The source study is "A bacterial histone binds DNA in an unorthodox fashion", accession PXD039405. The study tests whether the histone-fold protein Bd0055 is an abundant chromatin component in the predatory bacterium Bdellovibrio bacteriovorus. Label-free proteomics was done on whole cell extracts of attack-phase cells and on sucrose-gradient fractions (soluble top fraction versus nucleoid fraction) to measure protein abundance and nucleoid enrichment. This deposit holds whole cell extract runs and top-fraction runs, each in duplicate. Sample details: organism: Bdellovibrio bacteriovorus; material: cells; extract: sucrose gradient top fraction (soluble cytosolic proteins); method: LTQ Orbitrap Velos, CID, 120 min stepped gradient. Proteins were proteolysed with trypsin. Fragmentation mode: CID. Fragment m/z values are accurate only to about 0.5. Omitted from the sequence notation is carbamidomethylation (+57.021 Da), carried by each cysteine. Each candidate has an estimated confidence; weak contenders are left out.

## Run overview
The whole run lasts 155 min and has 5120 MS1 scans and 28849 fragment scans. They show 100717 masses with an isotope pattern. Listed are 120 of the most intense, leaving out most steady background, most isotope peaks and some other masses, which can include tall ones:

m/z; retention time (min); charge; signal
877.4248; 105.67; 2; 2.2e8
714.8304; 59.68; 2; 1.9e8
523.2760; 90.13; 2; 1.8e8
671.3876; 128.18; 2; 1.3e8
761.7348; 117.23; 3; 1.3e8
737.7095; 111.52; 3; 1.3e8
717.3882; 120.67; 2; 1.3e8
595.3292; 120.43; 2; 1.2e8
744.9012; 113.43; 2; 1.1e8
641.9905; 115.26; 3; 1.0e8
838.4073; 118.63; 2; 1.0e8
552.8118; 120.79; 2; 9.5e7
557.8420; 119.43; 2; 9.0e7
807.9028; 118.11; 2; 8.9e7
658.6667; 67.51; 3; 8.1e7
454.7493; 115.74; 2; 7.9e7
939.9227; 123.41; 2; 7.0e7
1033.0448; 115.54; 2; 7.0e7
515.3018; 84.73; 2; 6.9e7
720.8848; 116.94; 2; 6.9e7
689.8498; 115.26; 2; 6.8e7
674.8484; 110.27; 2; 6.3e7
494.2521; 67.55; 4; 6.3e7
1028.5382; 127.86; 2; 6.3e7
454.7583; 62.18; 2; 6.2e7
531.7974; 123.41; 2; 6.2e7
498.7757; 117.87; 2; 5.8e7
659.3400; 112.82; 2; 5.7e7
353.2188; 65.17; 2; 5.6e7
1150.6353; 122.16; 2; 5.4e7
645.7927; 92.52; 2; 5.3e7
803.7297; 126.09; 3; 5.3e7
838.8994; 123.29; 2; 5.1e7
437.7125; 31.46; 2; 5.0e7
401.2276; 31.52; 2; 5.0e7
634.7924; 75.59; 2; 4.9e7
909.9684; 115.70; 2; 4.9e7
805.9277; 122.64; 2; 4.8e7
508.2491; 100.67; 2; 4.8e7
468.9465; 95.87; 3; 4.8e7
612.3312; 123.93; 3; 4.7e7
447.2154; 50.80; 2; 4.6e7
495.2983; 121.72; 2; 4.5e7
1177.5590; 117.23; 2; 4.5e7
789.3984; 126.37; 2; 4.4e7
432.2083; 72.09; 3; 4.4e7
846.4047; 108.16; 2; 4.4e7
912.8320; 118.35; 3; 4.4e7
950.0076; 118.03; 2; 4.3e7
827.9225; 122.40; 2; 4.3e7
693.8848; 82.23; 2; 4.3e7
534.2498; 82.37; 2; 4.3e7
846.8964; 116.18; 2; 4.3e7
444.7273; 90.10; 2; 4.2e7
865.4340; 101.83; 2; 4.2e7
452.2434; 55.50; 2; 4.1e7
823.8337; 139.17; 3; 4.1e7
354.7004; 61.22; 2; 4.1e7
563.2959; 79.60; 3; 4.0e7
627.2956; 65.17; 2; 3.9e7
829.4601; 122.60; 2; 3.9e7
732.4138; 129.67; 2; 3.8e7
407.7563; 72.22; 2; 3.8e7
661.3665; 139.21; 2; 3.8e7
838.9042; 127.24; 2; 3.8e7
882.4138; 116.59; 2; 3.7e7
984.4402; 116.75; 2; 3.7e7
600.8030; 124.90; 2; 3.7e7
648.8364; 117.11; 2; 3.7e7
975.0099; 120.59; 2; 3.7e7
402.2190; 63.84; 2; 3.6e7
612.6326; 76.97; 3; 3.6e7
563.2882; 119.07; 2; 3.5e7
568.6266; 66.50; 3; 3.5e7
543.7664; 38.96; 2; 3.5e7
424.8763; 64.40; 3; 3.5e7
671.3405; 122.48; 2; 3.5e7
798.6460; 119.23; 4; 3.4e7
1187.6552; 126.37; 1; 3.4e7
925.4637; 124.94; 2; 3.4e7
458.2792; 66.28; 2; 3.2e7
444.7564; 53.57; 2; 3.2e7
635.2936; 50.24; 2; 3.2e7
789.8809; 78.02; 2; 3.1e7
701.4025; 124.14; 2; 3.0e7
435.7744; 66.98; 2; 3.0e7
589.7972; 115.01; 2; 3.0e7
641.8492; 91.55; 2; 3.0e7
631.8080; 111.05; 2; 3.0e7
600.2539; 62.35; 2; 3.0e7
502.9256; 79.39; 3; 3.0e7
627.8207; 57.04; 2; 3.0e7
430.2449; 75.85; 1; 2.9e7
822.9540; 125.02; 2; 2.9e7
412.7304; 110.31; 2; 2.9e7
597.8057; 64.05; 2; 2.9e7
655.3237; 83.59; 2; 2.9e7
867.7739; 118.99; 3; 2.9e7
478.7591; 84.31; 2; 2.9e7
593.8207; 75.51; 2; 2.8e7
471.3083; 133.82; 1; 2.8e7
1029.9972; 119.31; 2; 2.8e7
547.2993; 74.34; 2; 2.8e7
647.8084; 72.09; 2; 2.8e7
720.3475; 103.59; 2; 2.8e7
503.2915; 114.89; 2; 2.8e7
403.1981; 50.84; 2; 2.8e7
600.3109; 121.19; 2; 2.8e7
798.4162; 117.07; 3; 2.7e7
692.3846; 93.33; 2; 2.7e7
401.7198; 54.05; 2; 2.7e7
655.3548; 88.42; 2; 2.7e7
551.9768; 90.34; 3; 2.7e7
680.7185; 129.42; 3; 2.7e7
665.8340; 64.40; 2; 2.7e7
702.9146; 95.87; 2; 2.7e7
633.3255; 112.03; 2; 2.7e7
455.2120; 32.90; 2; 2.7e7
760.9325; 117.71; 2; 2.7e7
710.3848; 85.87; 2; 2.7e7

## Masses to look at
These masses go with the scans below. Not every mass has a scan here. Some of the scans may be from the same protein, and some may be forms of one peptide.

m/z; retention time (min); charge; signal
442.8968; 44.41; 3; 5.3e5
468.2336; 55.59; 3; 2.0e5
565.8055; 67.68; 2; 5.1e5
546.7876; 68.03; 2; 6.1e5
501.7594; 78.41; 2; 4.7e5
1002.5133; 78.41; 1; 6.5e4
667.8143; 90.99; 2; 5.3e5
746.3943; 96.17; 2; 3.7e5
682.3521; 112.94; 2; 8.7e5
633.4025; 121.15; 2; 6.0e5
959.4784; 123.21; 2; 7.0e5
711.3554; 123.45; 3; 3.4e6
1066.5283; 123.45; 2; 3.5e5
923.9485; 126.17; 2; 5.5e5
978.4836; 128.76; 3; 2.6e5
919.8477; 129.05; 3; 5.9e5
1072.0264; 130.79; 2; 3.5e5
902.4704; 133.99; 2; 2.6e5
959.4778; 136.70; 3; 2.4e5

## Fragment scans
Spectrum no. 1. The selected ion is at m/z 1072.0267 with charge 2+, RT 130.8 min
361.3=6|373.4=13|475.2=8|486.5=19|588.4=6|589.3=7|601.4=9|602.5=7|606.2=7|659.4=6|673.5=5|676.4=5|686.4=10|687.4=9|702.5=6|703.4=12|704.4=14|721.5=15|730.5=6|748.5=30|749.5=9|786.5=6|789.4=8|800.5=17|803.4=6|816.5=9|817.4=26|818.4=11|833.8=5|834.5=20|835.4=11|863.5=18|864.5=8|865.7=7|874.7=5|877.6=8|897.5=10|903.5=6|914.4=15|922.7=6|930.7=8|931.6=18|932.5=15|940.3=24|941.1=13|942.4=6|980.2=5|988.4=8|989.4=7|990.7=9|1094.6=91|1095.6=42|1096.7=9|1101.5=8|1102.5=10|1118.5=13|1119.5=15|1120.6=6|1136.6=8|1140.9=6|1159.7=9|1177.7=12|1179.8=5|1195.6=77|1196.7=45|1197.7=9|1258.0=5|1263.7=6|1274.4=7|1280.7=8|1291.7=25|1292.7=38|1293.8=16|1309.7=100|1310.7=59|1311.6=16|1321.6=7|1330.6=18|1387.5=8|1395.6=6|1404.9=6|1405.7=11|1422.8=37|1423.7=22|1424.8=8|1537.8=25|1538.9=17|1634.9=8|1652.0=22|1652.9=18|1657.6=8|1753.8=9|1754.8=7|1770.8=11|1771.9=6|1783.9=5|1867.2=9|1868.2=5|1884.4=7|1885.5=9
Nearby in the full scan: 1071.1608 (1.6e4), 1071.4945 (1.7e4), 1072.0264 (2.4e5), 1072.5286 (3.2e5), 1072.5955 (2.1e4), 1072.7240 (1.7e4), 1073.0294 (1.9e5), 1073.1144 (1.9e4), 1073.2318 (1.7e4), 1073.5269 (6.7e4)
Likeliest peptide: VFNMNDLNTSGSDFDILLK (firm, 99%)
Assigned peaks:
373.4  y_3
486.5  y_4
601.4  y_5
748.5  y_6
863.5  y_7
1094.6  y_10
1195.6  y_11
1309.7  y_12
1422.8  y_13
1537.8  y_14
1652.0  y_15
361.3  b_3
606.2  b_5
721.5  b_6
834.5  b_7
1136.6  b_10
1280.7  b_12
1395.6  b_13
1657.6  b_15
1770.8  b_16
730.5  y_6-H2O
1177.7  y_11-H2O
1291.7  y_12-H2O
1292.7  y_12-NH3
1404.9  y_13-H2O
1405.7  y_13-NH3
1634.9  y_15-NH3
475.2  b_4-NH3
588.4  b_5-H2O
589.3  b_5-NH3
703.4  b_6-H2O
704.4  b_6-NH3
816.5  b_7-H2O
931.6  b_8-NH3
1118.5  b_10-H2O
1119.5  b_10-NH3
1753.8  b_16-NH3
817.4  b_7-NH3 or y_15-H2O²⁺
749.5  y_6+i
835.4  b_7+i
864.5  y_7+i
1095.6  y_10+i
1120.6  b_10-NH3+i
1196.7  y_11+i
1293.8  y_12-NH3+i
1310.7  y_12+i
1423.7  y_13+i
1538.9  y_14+i
1652.9  y_15+i
1754.8  b_16-NH3+i
1771.9  b_16+i

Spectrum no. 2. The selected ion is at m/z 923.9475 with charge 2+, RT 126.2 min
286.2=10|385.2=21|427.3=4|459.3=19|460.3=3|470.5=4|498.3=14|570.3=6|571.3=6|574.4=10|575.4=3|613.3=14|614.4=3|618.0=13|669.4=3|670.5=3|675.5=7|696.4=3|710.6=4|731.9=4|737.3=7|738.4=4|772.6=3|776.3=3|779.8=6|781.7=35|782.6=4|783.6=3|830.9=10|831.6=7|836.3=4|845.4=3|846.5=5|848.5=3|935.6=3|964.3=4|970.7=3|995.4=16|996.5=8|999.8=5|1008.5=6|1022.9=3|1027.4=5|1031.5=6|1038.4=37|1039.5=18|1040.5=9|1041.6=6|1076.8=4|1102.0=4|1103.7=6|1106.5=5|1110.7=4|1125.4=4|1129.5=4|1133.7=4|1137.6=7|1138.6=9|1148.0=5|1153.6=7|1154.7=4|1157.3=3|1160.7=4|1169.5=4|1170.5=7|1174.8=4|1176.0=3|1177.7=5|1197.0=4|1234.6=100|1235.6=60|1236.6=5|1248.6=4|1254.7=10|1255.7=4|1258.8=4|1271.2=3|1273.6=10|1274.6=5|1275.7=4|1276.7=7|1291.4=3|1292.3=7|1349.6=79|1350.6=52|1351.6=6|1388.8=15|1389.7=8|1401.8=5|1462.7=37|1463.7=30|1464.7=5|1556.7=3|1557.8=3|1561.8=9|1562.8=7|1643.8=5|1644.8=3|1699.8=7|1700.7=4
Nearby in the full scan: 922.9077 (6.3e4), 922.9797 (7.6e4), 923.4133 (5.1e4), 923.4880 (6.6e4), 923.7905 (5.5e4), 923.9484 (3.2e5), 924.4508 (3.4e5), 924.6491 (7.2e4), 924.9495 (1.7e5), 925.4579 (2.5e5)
Likeliest peptide: DAVVIDPVWDYDPASGK (firm, 99%)
Assigned peaks:
459.3  y_5
574.4  y_6
737.3  y_7
1038.4  y_9
1137.6  y_10
1234.6  y_11
618.0  y_11²⁺
1349.6  y_12
1462.7  y_13
731.9  y_13²⁺
1561.8  y_14
781.7  y_14²⁺
830.9  y_15²⁺
286.2  b_3
385.2  b_4
498.3  b_5
613.3  b_6
995.4  b_9
1273.6  b_11
1388.8  b_12
1556.7  b_14
1700.7  b_16
460.3  y_5+i
575.4  y_6+i
614.4  b_6+i
738.4  y_7+i
996.5  b_9+i
1039.5  y_9+i
1235.6  y_11+i
1274.6  b_11+i
1350.6  y_12+i
1389.7  b_12+i
1463.7  y_13+i
1557.8  b_14+i
1562.8  y_14+i

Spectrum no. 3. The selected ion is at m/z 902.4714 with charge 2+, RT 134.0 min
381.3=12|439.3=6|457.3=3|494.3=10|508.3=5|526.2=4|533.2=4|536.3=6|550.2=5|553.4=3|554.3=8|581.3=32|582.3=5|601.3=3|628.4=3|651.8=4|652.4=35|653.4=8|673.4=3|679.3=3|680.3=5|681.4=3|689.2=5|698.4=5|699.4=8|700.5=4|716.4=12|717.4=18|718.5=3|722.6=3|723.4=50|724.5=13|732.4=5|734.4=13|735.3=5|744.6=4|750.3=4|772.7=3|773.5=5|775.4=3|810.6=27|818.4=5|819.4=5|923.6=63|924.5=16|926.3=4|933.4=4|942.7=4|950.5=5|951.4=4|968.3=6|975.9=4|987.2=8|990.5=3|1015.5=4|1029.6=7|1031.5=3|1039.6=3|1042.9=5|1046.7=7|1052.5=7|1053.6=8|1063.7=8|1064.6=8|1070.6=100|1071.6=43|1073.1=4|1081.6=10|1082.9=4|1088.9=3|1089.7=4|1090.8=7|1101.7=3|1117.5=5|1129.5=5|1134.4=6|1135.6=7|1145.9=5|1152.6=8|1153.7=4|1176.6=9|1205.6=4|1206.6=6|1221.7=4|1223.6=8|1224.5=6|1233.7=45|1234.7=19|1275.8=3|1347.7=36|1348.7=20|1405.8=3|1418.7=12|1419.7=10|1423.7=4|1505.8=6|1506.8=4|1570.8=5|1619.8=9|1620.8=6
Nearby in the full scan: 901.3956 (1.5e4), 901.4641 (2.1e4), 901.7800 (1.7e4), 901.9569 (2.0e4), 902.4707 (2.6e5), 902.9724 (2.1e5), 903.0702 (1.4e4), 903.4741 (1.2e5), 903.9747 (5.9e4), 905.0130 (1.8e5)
Likeliest peptide: ALGGSANYFSLAASLFSK (firm, 99%)
Assigned peaks:
381.3  y_3
494.3  y_4
581.3  y_5
652.4  y_6
723.4  y_7
923.6  y_9
1070.6  y_10
1233.7  y_11
1347.7  y_12
1418.7  y_13
1505.8  y_14
1619.8  y_16
810.6  y_16²⁺
457.3  b_6
734.4  b_8
1081.6  b_11
1152.6  b_12
1223.6  b_13
1423.7  b_15
1570.8  b_16
1052.5  y_10-H2O
439.3  b_6-H2O
554.3  b_7-NH3
716.4  b_8-H2O
717.4  b_8-NH3
950.5  b_10-H2O
1135.6  b_12-NH3
1205.6  b_13-H2O
1206.6  b_13-NH3
1405.8  b_15-H2O
582.3  y_5+i
653.4  y_6+i
718.5  b_8-NH3+i
724.5  y_7+i
735.3  b_8+i
924.5  y_9+i
1071.6  y_10+i
1153.7  b_12+i
1224.5  b_13+i
1234.7  y_11+i
1348.7  y_12+i
1419.7  y_13+i
1506.8  y_14+i
1620.8  y_16+i

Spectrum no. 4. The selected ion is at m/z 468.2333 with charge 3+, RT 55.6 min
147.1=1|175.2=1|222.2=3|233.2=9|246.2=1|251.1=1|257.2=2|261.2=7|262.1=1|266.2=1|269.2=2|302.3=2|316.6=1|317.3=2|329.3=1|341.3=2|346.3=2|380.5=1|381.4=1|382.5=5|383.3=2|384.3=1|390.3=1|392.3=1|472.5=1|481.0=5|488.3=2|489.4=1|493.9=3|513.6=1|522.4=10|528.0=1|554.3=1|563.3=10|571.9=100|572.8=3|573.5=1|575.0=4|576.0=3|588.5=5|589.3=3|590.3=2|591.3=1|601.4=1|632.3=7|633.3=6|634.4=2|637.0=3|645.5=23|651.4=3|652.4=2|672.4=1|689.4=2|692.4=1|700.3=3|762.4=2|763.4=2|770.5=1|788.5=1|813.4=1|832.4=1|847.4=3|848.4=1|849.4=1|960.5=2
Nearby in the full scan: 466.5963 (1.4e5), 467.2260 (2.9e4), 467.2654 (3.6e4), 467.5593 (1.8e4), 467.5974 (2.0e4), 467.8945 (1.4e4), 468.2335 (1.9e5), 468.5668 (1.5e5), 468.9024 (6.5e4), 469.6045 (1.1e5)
Likeliest peptide: IFVGHDYQPNGR (firm, 99%)
Assigned peaks:
222.2  y_4²⁺
493.9  y_8²⁺
522.4  y_9²⁺
571.9  y_10²⁺
645.5  y_11²⁺
261.2  b_2
481.0  b_8²⁺
651.4  b_6-H2O
233.2  a_2

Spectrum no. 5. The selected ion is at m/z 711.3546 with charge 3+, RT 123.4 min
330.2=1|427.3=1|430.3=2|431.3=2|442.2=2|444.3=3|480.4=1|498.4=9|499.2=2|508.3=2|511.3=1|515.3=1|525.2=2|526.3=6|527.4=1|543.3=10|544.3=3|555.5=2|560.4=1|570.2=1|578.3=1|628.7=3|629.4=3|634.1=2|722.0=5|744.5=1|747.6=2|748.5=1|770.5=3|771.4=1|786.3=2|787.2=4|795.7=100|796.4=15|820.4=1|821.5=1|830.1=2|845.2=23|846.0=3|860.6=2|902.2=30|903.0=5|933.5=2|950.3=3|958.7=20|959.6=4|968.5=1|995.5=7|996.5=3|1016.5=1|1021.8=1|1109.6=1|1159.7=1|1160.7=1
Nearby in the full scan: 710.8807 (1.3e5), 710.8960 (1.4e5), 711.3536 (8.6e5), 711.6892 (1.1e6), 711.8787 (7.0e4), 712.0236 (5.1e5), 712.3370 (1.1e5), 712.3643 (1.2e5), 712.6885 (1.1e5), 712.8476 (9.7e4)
Likeliest peptide: TDLNVFADFNPQLPEHFK (firm, 99%)
Assigned peaks:
431.3  y_3
770.5  y_6
995.5  y_8
498.4  y_8²⁺
1109.6  y_9
555.5  y_9²⁺
628.7  y_10²⁺
722.0  y_12²⁺
795.7  y_13²⁺
845.2  y_14²⁺
902.2  y_15²⁺
958.7  y_16²⁺
444.3  b_4
543.3  b_5
526.3  b_5-NH3
527.4  b_5-NH3+i
544.3  b_5+i
771.4  y_6+i
996.5  y_8+i

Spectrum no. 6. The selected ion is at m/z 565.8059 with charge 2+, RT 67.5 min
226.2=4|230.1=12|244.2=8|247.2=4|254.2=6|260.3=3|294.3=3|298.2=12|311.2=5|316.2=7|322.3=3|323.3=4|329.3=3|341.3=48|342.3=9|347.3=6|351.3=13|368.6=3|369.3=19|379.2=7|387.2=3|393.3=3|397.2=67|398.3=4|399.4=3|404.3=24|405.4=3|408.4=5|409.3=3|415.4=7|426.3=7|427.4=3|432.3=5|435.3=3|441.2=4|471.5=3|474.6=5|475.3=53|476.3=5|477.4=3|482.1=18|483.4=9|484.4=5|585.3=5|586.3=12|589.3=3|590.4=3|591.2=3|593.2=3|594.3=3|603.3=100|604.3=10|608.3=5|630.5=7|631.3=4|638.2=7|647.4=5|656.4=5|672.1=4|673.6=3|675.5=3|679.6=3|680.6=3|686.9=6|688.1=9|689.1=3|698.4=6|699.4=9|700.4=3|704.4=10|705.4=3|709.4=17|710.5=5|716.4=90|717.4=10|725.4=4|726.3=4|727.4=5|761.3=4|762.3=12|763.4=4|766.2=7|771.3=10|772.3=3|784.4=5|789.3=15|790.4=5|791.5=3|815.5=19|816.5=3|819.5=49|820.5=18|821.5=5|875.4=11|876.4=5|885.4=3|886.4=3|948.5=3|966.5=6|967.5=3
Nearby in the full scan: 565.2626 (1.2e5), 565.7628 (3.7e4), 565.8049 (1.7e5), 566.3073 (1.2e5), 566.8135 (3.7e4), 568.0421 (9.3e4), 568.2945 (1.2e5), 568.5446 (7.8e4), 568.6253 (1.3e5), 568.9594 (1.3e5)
Likeliest peptide: EGEVLQAGSLK (firm, 99%)
Assigned peaks:
260.3  y_2
347.3  y_3
404.3  y_4
475.3  y_5
603.3  y_6
716.4  y_7
815.5  y_8
316.2  b_3
656.4  b_6
727.4  b_7
784.4  b_8
586.3  y_6-NH3
698.4  y_7-H2O
298.2  b_3-H2O
397.2  b_4-H2O
709.4  b_7-H2O
966.5  b_10-H2O
699.4  y_7-NH3 or a_7
398.3  b_4-H2O+i
405.4  y_4+i
476.3  y_5+i
604.3  y_6+i
710.5  b_7-H2O+i
717.4  y_7+i
816.5  y_8+i

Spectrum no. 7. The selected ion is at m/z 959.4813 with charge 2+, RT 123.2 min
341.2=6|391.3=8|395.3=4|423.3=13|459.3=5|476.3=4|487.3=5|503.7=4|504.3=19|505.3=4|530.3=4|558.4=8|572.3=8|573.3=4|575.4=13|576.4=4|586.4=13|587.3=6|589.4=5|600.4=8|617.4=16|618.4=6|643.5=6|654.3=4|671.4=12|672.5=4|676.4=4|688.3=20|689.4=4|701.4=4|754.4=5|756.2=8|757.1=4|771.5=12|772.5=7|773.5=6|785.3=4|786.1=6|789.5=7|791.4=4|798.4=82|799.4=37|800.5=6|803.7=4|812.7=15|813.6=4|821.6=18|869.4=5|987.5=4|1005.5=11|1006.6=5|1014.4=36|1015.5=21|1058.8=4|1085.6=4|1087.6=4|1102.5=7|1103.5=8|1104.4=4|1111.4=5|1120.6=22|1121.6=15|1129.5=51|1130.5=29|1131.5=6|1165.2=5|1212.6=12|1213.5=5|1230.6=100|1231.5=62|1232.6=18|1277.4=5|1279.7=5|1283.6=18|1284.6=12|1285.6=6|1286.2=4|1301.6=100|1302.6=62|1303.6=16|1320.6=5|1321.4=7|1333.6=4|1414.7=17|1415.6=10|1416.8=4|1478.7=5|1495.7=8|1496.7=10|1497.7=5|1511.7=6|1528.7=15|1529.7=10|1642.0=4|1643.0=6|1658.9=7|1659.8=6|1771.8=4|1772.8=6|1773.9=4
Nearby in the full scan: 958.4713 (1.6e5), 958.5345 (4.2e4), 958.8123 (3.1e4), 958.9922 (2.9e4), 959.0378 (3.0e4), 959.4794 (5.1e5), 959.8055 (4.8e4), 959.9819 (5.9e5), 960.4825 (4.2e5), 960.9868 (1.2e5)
Likeliest peptide: IYINLATDTDPDYYLK (firm, 99%)
Assigned peaks:
423.3  y_3
586.4  y_4
701.4  y_5
798.4  y_6
1014.4  y_8
1129.5  y_9
1230.6  y_10
1301.6  y_11
1414.7  y_12
1528.7  y_13
821.6  y_14²⁺
504.3  b_4
617.4  b_5
688.3  b_6
789.5  b_7
1005.5  b_9
1120.6  b_10
1495.7  b_13
1658.9  b_14
1771.8  b_15
1111.4  y_9-H2O
1212.6  y_10-H2O
1283.6  y_11-H2O
1511.7  y_13-NH3
487.3  b_4-NH3
600.4  b_5-NH3
671.4  b_6-NH3
771.5  b_7-H2O
987.5  b_9-H2O
1102.5  b_10-H2O
1103.5  b_10-NH3
1478.7  b_13-NH3
476.3  a_4
589.4  a_5
505.3  b_4+i
587.3  y_4+i
618.4  b_5+i
672.5  b_6-NH3+i
689.4  b_6+i
799.4  y_6+i
1006.6  b_9+i
1015.5  y_8+i
1104.4  b_10-NH3+i
1121.6  b_10+i
1130.5  y_9+i
1231.5  y_10+i
1284.6  y_11-H2O+i
1302.6  y_11+i
1415.6  y_12+i
1529.7  y_13+i
1659.8  b_14+i

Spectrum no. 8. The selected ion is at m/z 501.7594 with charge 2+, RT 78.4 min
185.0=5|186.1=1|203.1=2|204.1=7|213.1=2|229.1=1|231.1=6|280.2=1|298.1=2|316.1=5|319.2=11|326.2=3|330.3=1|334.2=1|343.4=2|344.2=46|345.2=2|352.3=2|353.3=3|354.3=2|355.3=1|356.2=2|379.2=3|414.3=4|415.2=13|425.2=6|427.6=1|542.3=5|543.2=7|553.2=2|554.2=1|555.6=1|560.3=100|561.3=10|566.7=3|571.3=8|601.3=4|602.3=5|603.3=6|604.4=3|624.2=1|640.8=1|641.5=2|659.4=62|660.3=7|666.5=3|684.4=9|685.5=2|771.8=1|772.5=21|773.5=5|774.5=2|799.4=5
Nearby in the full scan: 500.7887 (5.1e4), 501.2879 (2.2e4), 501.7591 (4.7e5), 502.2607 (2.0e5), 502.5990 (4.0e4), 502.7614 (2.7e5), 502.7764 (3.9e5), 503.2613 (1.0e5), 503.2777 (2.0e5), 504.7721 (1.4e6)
Likeliest peptide: DDLVQIDGK (firm, 99%)
Assigned peaks:
204.1  y_2
319.2  y_3
560.3  y_5
659.4  y_6
772.5  y_7
231.1  b_2
344.2  b_3
571.3  b_5
684.4  b_6
799.4  b_7
414.3  y_4-H2O
542.3  y_5-H2O
326.2  b_3-H2O
425.2  b_4-H2O
666.5  b_6-H2O
203.1  a_2
316.1  a_3
415.2  y_4-NH3 or a_4
561.3  y_5+i
660.3  y_6+i
685.5  b_6+i
773.5  y_7+i

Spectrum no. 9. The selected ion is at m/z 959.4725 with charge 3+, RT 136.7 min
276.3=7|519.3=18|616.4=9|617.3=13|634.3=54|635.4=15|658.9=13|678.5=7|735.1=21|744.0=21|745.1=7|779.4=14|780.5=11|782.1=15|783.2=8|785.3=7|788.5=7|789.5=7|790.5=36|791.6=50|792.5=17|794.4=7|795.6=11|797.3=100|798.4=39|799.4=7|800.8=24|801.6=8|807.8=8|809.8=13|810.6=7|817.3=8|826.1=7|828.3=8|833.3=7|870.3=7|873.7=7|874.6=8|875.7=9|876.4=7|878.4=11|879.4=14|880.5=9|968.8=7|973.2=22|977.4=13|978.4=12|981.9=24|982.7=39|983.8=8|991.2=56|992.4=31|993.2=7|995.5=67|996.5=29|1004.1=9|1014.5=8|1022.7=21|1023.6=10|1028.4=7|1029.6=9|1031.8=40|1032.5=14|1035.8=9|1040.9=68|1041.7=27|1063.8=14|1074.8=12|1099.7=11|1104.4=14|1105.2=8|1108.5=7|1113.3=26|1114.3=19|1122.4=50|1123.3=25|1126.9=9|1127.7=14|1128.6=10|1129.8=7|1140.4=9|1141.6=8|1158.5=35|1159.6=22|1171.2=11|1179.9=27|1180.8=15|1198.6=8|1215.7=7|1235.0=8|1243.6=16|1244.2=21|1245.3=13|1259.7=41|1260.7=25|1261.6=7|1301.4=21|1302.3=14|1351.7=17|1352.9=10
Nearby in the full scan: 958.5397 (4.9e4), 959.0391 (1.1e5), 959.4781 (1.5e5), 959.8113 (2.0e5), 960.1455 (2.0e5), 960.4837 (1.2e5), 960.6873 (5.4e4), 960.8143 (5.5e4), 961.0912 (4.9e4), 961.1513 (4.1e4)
Likeliest peptide: LQIQHFFDSVTSTLTYVVYDQDTR (firm, 99%)
Assigned peaks:
276.3  y_2
519.3  y_4
634.3  y_5
797.3  y_6
995.5  y_8
1158.5  y_9
1259.7  y_10
1029.6  b_8
1215.7  b_10
658.9  b_11²⁺
809.8  b_14²⁺
991.2  b_17²⁺
1040.9  b_18²⁺
1122.4  b_19²⁺
1179.9  b_20²⁺
1243.6  b_21²⁺
1301.4  b_22²⁺
1351.7  b_23²⁺
779.4  y_6-H2O
878.4  y_7-H2O
1198.6  b_10-NH3
744.0  b_13-H2O²⁺
1113.3  b_19-H2O²⁺
879.4  y_7-NH3 or y_22³⁺
635.4  y_5+i
798.4  y_6+i
996.5  y_8+i
1159.6  y_9+i
1260.7  y_10+i

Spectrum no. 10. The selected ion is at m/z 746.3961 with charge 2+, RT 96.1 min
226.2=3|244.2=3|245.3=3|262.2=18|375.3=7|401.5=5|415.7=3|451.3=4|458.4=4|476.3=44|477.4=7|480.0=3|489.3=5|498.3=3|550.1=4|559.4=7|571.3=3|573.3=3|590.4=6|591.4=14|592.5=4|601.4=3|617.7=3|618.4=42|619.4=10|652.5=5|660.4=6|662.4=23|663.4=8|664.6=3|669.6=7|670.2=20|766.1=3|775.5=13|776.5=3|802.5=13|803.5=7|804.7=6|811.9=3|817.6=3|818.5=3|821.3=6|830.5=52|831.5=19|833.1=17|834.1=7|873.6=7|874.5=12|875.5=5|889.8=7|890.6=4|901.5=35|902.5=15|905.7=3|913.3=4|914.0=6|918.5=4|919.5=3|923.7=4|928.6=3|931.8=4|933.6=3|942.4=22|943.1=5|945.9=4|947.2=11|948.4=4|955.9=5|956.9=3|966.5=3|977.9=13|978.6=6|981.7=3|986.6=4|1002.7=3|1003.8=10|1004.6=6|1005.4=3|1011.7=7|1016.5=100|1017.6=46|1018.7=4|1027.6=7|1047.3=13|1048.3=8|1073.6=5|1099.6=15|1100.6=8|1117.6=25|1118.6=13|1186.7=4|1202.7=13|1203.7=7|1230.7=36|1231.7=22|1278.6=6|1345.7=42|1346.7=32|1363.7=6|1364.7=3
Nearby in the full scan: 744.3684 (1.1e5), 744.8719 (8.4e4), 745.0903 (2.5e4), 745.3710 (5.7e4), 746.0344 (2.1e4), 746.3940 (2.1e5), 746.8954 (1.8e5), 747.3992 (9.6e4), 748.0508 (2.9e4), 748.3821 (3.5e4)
Likeliest peptide: GRFQEVIADTIDK (firm, 99%)
Assigned peaks:
262.2  y_2
375.3  y_3
476.3  y_4
591.4  y_5
662.4  y_6
775.5  y_7
874.5  y_8
1003.8  y_9
1278.6  y_11
489.3  b_4
618.4  b_5
830.5  b_7
901.5  b_8
1016.5  b_9
1117.6  b_10
1230.7  b_11
1345.7  b_12
244.2  y_2-H2O
458.4  y_4-H2O
573.3  y_5-H2O
601.4  b_5-NH3
1099.6  b_10-H2O
590.4  a_5
802.5  a_7
873.6  a_8
1202.7  a_11
477.4  y_4+i
592.5  y_5+i
619.4  b_5+i
663.4  y_6+i
776.5  y_7+i
831.5  b_7+i
875.5  y_8+i
902.5  b_8+i
1004.6  y_9+i
1017.6  b_9+i
1118.6  b_10+i
1231.7  b_11+i
1346.7  b_12+i

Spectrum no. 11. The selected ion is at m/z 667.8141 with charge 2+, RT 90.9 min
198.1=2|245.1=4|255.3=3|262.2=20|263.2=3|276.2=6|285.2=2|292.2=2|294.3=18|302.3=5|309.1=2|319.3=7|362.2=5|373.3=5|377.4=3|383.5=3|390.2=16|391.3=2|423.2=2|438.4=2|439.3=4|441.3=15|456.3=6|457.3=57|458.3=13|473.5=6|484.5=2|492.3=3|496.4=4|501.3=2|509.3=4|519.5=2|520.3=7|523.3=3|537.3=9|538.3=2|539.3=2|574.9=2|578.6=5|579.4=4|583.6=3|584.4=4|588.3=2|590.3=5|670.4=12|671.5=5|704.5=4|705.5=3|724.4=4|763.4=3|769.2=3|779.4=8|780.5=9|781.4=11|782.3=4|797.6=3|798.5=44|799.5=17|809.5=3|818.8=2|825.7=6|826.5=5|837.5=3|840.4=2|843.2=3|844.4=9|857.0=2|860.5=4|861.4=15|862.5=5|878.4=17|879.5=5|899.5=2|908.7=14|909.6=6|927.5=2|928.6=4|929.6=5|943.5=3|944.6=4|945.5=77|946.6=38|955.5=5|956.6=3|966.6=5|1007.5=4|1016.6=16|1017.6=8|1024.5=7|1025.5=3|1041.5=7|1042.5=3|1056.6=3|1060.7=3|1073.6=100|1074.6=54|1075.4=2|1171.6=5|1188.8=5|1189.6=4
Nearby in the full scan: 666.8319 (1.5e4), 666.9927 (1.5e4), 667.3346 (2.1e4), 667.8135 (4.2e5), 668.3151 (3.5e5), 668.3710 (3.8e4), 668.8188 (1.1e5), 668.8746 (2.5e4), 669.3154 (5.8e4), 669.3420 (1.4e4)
Likeliest peptide: NM(ox)GAFQNVYFK (firm, 99%)
Assigned peaks:
294.3  y_2
457.3  y_3
670.4  y_5
798.5  y_6
945.5  y_7
1016.6  y_8
1073.6  y_9
262.2  b_2
319.3  b_3
390.2  b_4
537.3  b_5
779.4  b_7
878.4  b_8
1041.5  b_9
276.2  y_2-H2O
439.3  y_3-H2O
780.5  y_6-H2O
781.4  y_6-NH3
928.6  y_7-NH3
245.1  b_2-NH3
520.3  b_5-NH3
860.5  b_8-H2O
861.4  b_8-NH3
1024.5  b_9-NH3
1171.6  b_10-NH3
362.2  a_4
391.3  b_4+i
458.3  y_3+i
671.5  y_5+i
782.3  y_6-NH3+i
799.5  y_6+i
862.5  b_8-NH3+i
879.5  b_8+i
946.6  y_7+i
1017.6  y_8+i
1025.5  b_9-NH3+i
1042.5  b_9+i
1074.6  y_9+i

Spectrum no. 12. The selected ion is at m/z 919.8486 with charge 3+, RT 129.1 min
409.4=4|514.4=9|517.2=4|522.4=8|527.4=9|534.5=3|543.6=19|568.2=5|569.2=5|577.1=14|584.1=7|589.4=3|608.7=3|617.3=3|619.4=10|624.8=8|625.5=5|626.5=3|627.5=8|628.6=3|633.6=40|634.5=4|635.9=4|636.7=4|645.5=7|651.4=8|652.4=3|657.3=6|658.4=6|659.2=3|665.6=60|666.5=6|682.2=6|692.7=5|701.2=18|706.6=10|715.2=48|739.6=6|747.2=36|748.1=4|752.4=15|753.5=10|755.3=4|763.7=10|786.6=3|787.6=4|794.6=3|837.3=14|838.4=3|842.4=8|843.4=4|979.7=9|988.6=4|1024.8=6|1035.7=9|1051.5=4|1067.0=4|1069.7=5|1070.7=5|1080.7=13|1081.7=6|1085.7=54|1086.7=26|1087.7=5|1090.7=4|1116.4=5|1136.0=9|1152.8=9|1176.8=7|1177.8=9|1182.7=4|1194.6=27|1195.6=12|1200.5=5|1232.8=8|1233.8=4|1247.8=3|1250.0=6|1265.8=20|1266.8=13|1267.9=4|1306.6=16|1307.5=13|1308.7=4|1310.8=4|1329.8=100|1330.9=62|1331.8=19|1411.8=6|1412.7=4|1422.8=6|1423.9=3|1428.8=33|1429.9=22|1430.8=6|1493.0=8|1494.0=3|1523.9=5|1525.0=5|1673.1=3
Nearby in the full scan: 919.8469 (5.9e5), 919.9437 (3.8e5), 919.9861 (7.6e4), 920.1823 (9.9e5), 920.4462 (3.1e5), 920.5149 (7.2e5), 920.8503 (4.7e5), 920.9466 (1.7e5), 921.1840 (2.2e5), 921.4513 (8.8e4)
Likeliest peptide: ENVALVRLEQIYPFPATQVTEVLK (firm, 99%)
Assigned peaks:
589.4  y_5
1085.7  y_10
543.6  y_10²⁺
1232.8  y_11
1329.8  y_12
665.6  y_12²⁺
1493.0  y_13
747.2  y_13²⁺
1116.4  y_19²⁺
527.4  b_5
1024.8  b_9
1152.8  b_10
577.1  b_10²⁺
1265.8  b_11
633.6  b_11²⁺
1428.8  b_12
715.2  b_12²⁺
763.7  b_13²⁺
1673.1  b_14
837.3  b_14²⁺
1035.7  b_18²⁺
1136.0  b_20²⁺
1306.6  b_23²⁺
979.7  y_17-H2O²⁺
1247.8  b_11-H2O
1086.7  y_10+i
1233.8  y_11+i
1266.8  b_11+i
1330.9  y_12+i
1429.9  b_12+i
1494.0  y_13+i

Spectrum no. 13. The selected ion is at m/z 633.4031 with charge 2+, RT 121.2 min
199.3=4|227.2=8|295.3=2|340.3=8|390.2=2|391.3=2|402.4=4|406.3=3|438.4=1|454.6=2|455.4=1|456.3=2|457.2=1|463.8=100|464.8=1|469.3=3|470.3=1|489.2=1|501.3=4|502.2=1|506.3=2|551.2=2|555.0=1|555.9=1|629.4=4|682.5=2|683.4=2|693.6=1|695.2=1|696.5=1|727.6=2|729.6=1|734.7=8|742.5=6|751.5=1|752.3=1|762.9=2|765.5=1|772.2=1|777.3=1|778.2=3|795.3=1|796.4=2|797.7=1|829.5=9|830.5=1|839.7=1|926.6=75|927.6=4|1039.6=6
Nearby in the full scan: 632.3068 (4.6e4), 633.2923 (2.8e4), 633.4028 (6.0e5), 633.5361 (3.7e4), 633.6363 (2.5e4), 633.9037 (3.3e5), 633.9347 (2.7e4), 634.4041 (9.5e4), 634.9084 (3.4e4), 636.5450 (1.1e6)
Likeliest peptide: LLLPSIQVNIR (firm, 99%)
Assigned peaks:
402.4  y_3
501.3  y_4
629.4  y_5
742.5  y_6
829.5  y_7
926.6  y_8
463.8  y_8²⁺
1039.6  y_9
227.2  b_2
340.3  b_3
406.3  y_7-H2O²⁺
506.3  b_5-H2O
199.3  a_2
502.2  y_4+i
830.5  y_7+i
927.6  y_8+i

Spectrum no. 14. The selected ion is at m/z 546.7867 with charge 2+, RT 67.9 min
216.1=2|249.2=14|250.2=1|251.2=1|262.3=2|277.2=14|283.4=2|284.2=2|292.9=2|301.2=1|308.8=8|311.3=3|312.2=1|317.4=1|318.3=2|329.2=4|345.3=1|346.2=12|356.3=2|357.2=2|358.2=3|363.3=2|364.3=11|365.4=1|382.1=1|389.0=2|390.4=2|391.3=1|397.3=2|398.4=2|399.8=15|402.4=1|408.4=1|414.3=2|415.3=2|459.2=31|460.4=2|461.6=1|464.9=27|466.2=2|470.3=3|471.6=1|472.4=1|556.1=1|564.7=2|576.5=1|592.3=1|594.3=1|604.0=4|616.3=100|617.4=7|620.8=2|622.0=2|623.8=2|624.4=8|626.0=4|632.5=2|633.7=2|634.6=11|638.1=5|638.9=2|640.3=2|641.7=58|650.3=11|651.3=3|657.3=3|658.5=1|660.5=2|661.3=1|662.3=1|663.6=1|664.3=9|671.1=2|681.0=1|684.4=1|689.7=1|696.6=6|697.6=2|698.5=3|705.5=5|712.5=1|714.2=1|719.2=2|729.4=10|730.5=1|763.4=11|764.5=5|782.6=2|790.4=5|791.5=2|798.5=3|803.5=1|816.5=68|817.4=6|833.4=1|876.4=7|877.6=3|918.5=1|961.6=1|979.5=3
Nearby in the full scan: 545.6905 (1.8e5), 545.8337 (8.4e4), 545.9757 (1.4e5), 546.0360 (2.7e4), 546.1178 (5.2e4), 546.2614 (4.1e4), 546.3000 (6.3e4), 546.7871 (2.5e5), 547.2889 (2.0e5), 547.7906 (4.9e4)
Likeliest peptide: IYSLPENTR (firm, 99%)
Assigned peaks:
390.4  y_3
616.3  y_5
308.8  y_5²⁺
729.4  y_6
816.5  y_7
979.5  y_8
277.2  b_2
364.3  b_3
817.4  b_7
798.5  y_7-H2O
399.8  y_7-H2O²⁺
346.2  b_3-H2O
459.2  b_4-H2O
249.2  a_2
365.4  b_3+i
460.4  b_4-H2O+i
617.4  y_5+i
730.5  y_6+i

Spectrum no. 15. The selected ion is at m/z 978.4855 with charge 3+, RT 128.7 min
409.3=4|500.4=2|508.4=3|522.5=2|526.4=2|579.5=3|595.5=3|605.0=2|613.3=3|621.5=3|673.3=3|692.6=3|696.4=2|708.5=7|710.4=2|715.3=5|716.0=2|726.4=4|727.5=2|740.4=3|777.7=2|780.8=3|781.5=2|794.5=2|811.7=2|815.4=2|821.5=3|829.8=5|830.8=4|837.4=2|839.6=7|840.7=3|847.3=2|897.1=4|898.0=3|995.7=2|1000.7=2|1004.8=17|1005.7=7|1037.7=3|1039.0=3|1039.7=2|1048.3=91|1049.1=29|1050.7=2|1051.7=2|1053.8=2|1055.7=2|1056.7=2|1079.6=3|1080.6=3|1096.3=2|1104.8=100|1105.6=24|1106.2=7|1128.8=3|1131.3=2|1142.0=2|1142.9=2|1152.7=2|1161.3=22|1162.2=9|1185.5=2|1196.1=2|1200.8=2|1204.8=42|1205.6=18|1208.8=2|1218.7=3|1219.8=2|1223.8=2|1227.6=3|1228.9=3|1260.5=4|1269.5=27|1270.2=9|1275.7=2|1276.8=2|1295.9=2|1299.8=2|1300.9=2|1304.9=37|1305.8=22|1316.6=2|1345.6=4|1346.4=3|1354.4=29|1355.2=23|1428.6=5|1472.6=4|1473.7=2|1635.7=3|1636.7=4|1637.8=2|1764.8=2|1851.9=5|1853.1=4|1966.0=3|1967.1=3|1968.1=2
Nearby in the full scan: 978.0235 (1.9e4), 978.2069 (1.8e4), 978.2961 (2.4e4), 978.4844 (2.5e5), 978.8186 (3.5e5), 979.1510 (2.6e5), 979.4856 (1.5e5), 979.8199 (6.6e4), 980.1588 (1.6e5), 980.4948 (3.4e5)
Likeliest peptide: LLVAESILSEYGVMGYEYGYTVHDPK (firm, 99%)
Assigned peaks:
1079.6  y_9
1428.6  y_12
829.8  y_14²⁺
1004.8  y_17²⁺
1048.3  y_18²⁺
1104.8  y_19²⁺
1204.8  y_21²⁺
1269.5  y_22²⁺
1304.9  y_23²⁺
1354.4  y_24²⁺
613.3  b_6
726.4  b_7
839.6  b_8
1218.7  b_11
1275.7  b_12
708.5  b_7-H2O
1037.7  b_10-H2O
1161.3  y_20²⁺ or b_21-H2O²⁺
727.5  b_7+i
840.7  b_8+i

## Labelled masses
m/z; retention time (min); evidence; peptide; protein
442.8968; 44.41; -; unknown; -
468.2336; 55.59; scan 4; IFVGHDYQPNGR; Metallo-beta-lactamase superfamily protein (Q6MNF6)
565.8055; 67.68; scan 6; EGEVLQAGSLK; Metallo-beta-lactamase superfamily protein (Q6MNF6)
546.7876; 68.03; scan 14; IYSLPENTR; Metallo-beta-lactamase superfamily protein (Q6MNF6)
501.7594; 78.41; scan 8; DDLVQIDGK; infA
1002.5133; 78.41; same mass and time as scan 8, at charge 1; DDLVQIDGK; infA
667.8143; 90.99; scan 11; NM(ox)GAFQNVYFK; sucA
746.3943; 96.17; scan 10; GRFQEVIADTIDK; sucA
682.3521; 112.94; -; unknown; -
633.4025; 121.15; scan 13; LLLPSIQVNIR; Metallo-beta-lactamase superfamily protein (Q6MNF6)
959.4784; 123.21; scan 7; IYINLATDTDPDYYLK; Phosphatidate phosphatase APP1 catalytic domain-containing protein (Q6MP33)
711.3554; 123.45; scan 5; TDLNVFADFNPQLPEHFK; pfkB
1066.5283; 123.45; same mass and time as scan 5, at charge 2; TDLNVFADFNPQLPEHFK; pfkB
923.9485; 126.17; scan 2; DAVVIDPVWDYDPASGK; Metallo-beta-lactamase superfamily protein (Q6MNF6)
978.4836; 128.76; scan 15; LLVAESILSEYGVMGYEYGYTVHDPK; sucA
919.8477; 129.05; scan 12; ENVALVRLEQIYPFPATQVTEVLK; sucA
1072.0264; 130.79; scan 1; VFNMNDLNTSGSDFDILLK; Metallo-beta-lactamase superfamily protein (Q6MNF6)
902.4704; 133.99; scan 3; ALGGSANYFSLAASLFSK; pfkB
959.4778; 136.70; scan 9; LQIQHFFDSVTSTLTYVVYDQDTR; Metallo-beta-lactamase superfamily protein (Q6MNF6)

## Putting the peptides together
- Scans 1, 2, 4, 6, 9, 13 and 14: 7 peptides of Metallo-beta-lactamase superfamily protein (Bd1301, Q6MNF6). These scans cover residues 3-43, 107-136, 192-212 and 255-265 of its 286 residues.
- Scans 3 and 5: 2 peptides of Carbohydrate kinase, PfkB family (pfkB, Q6MPV6). These scans cover residues 25-42 and 97-114 of its 302 residues.
- Scans 10, 11, 12 and 15: 4 peptides of oxoglutarate dehydrogenase (succinyl-transferring) (sucA, Q6MJP2). These scans cover residues 620-645, 765-777, 804-827 and 844-854 of its 901 residues.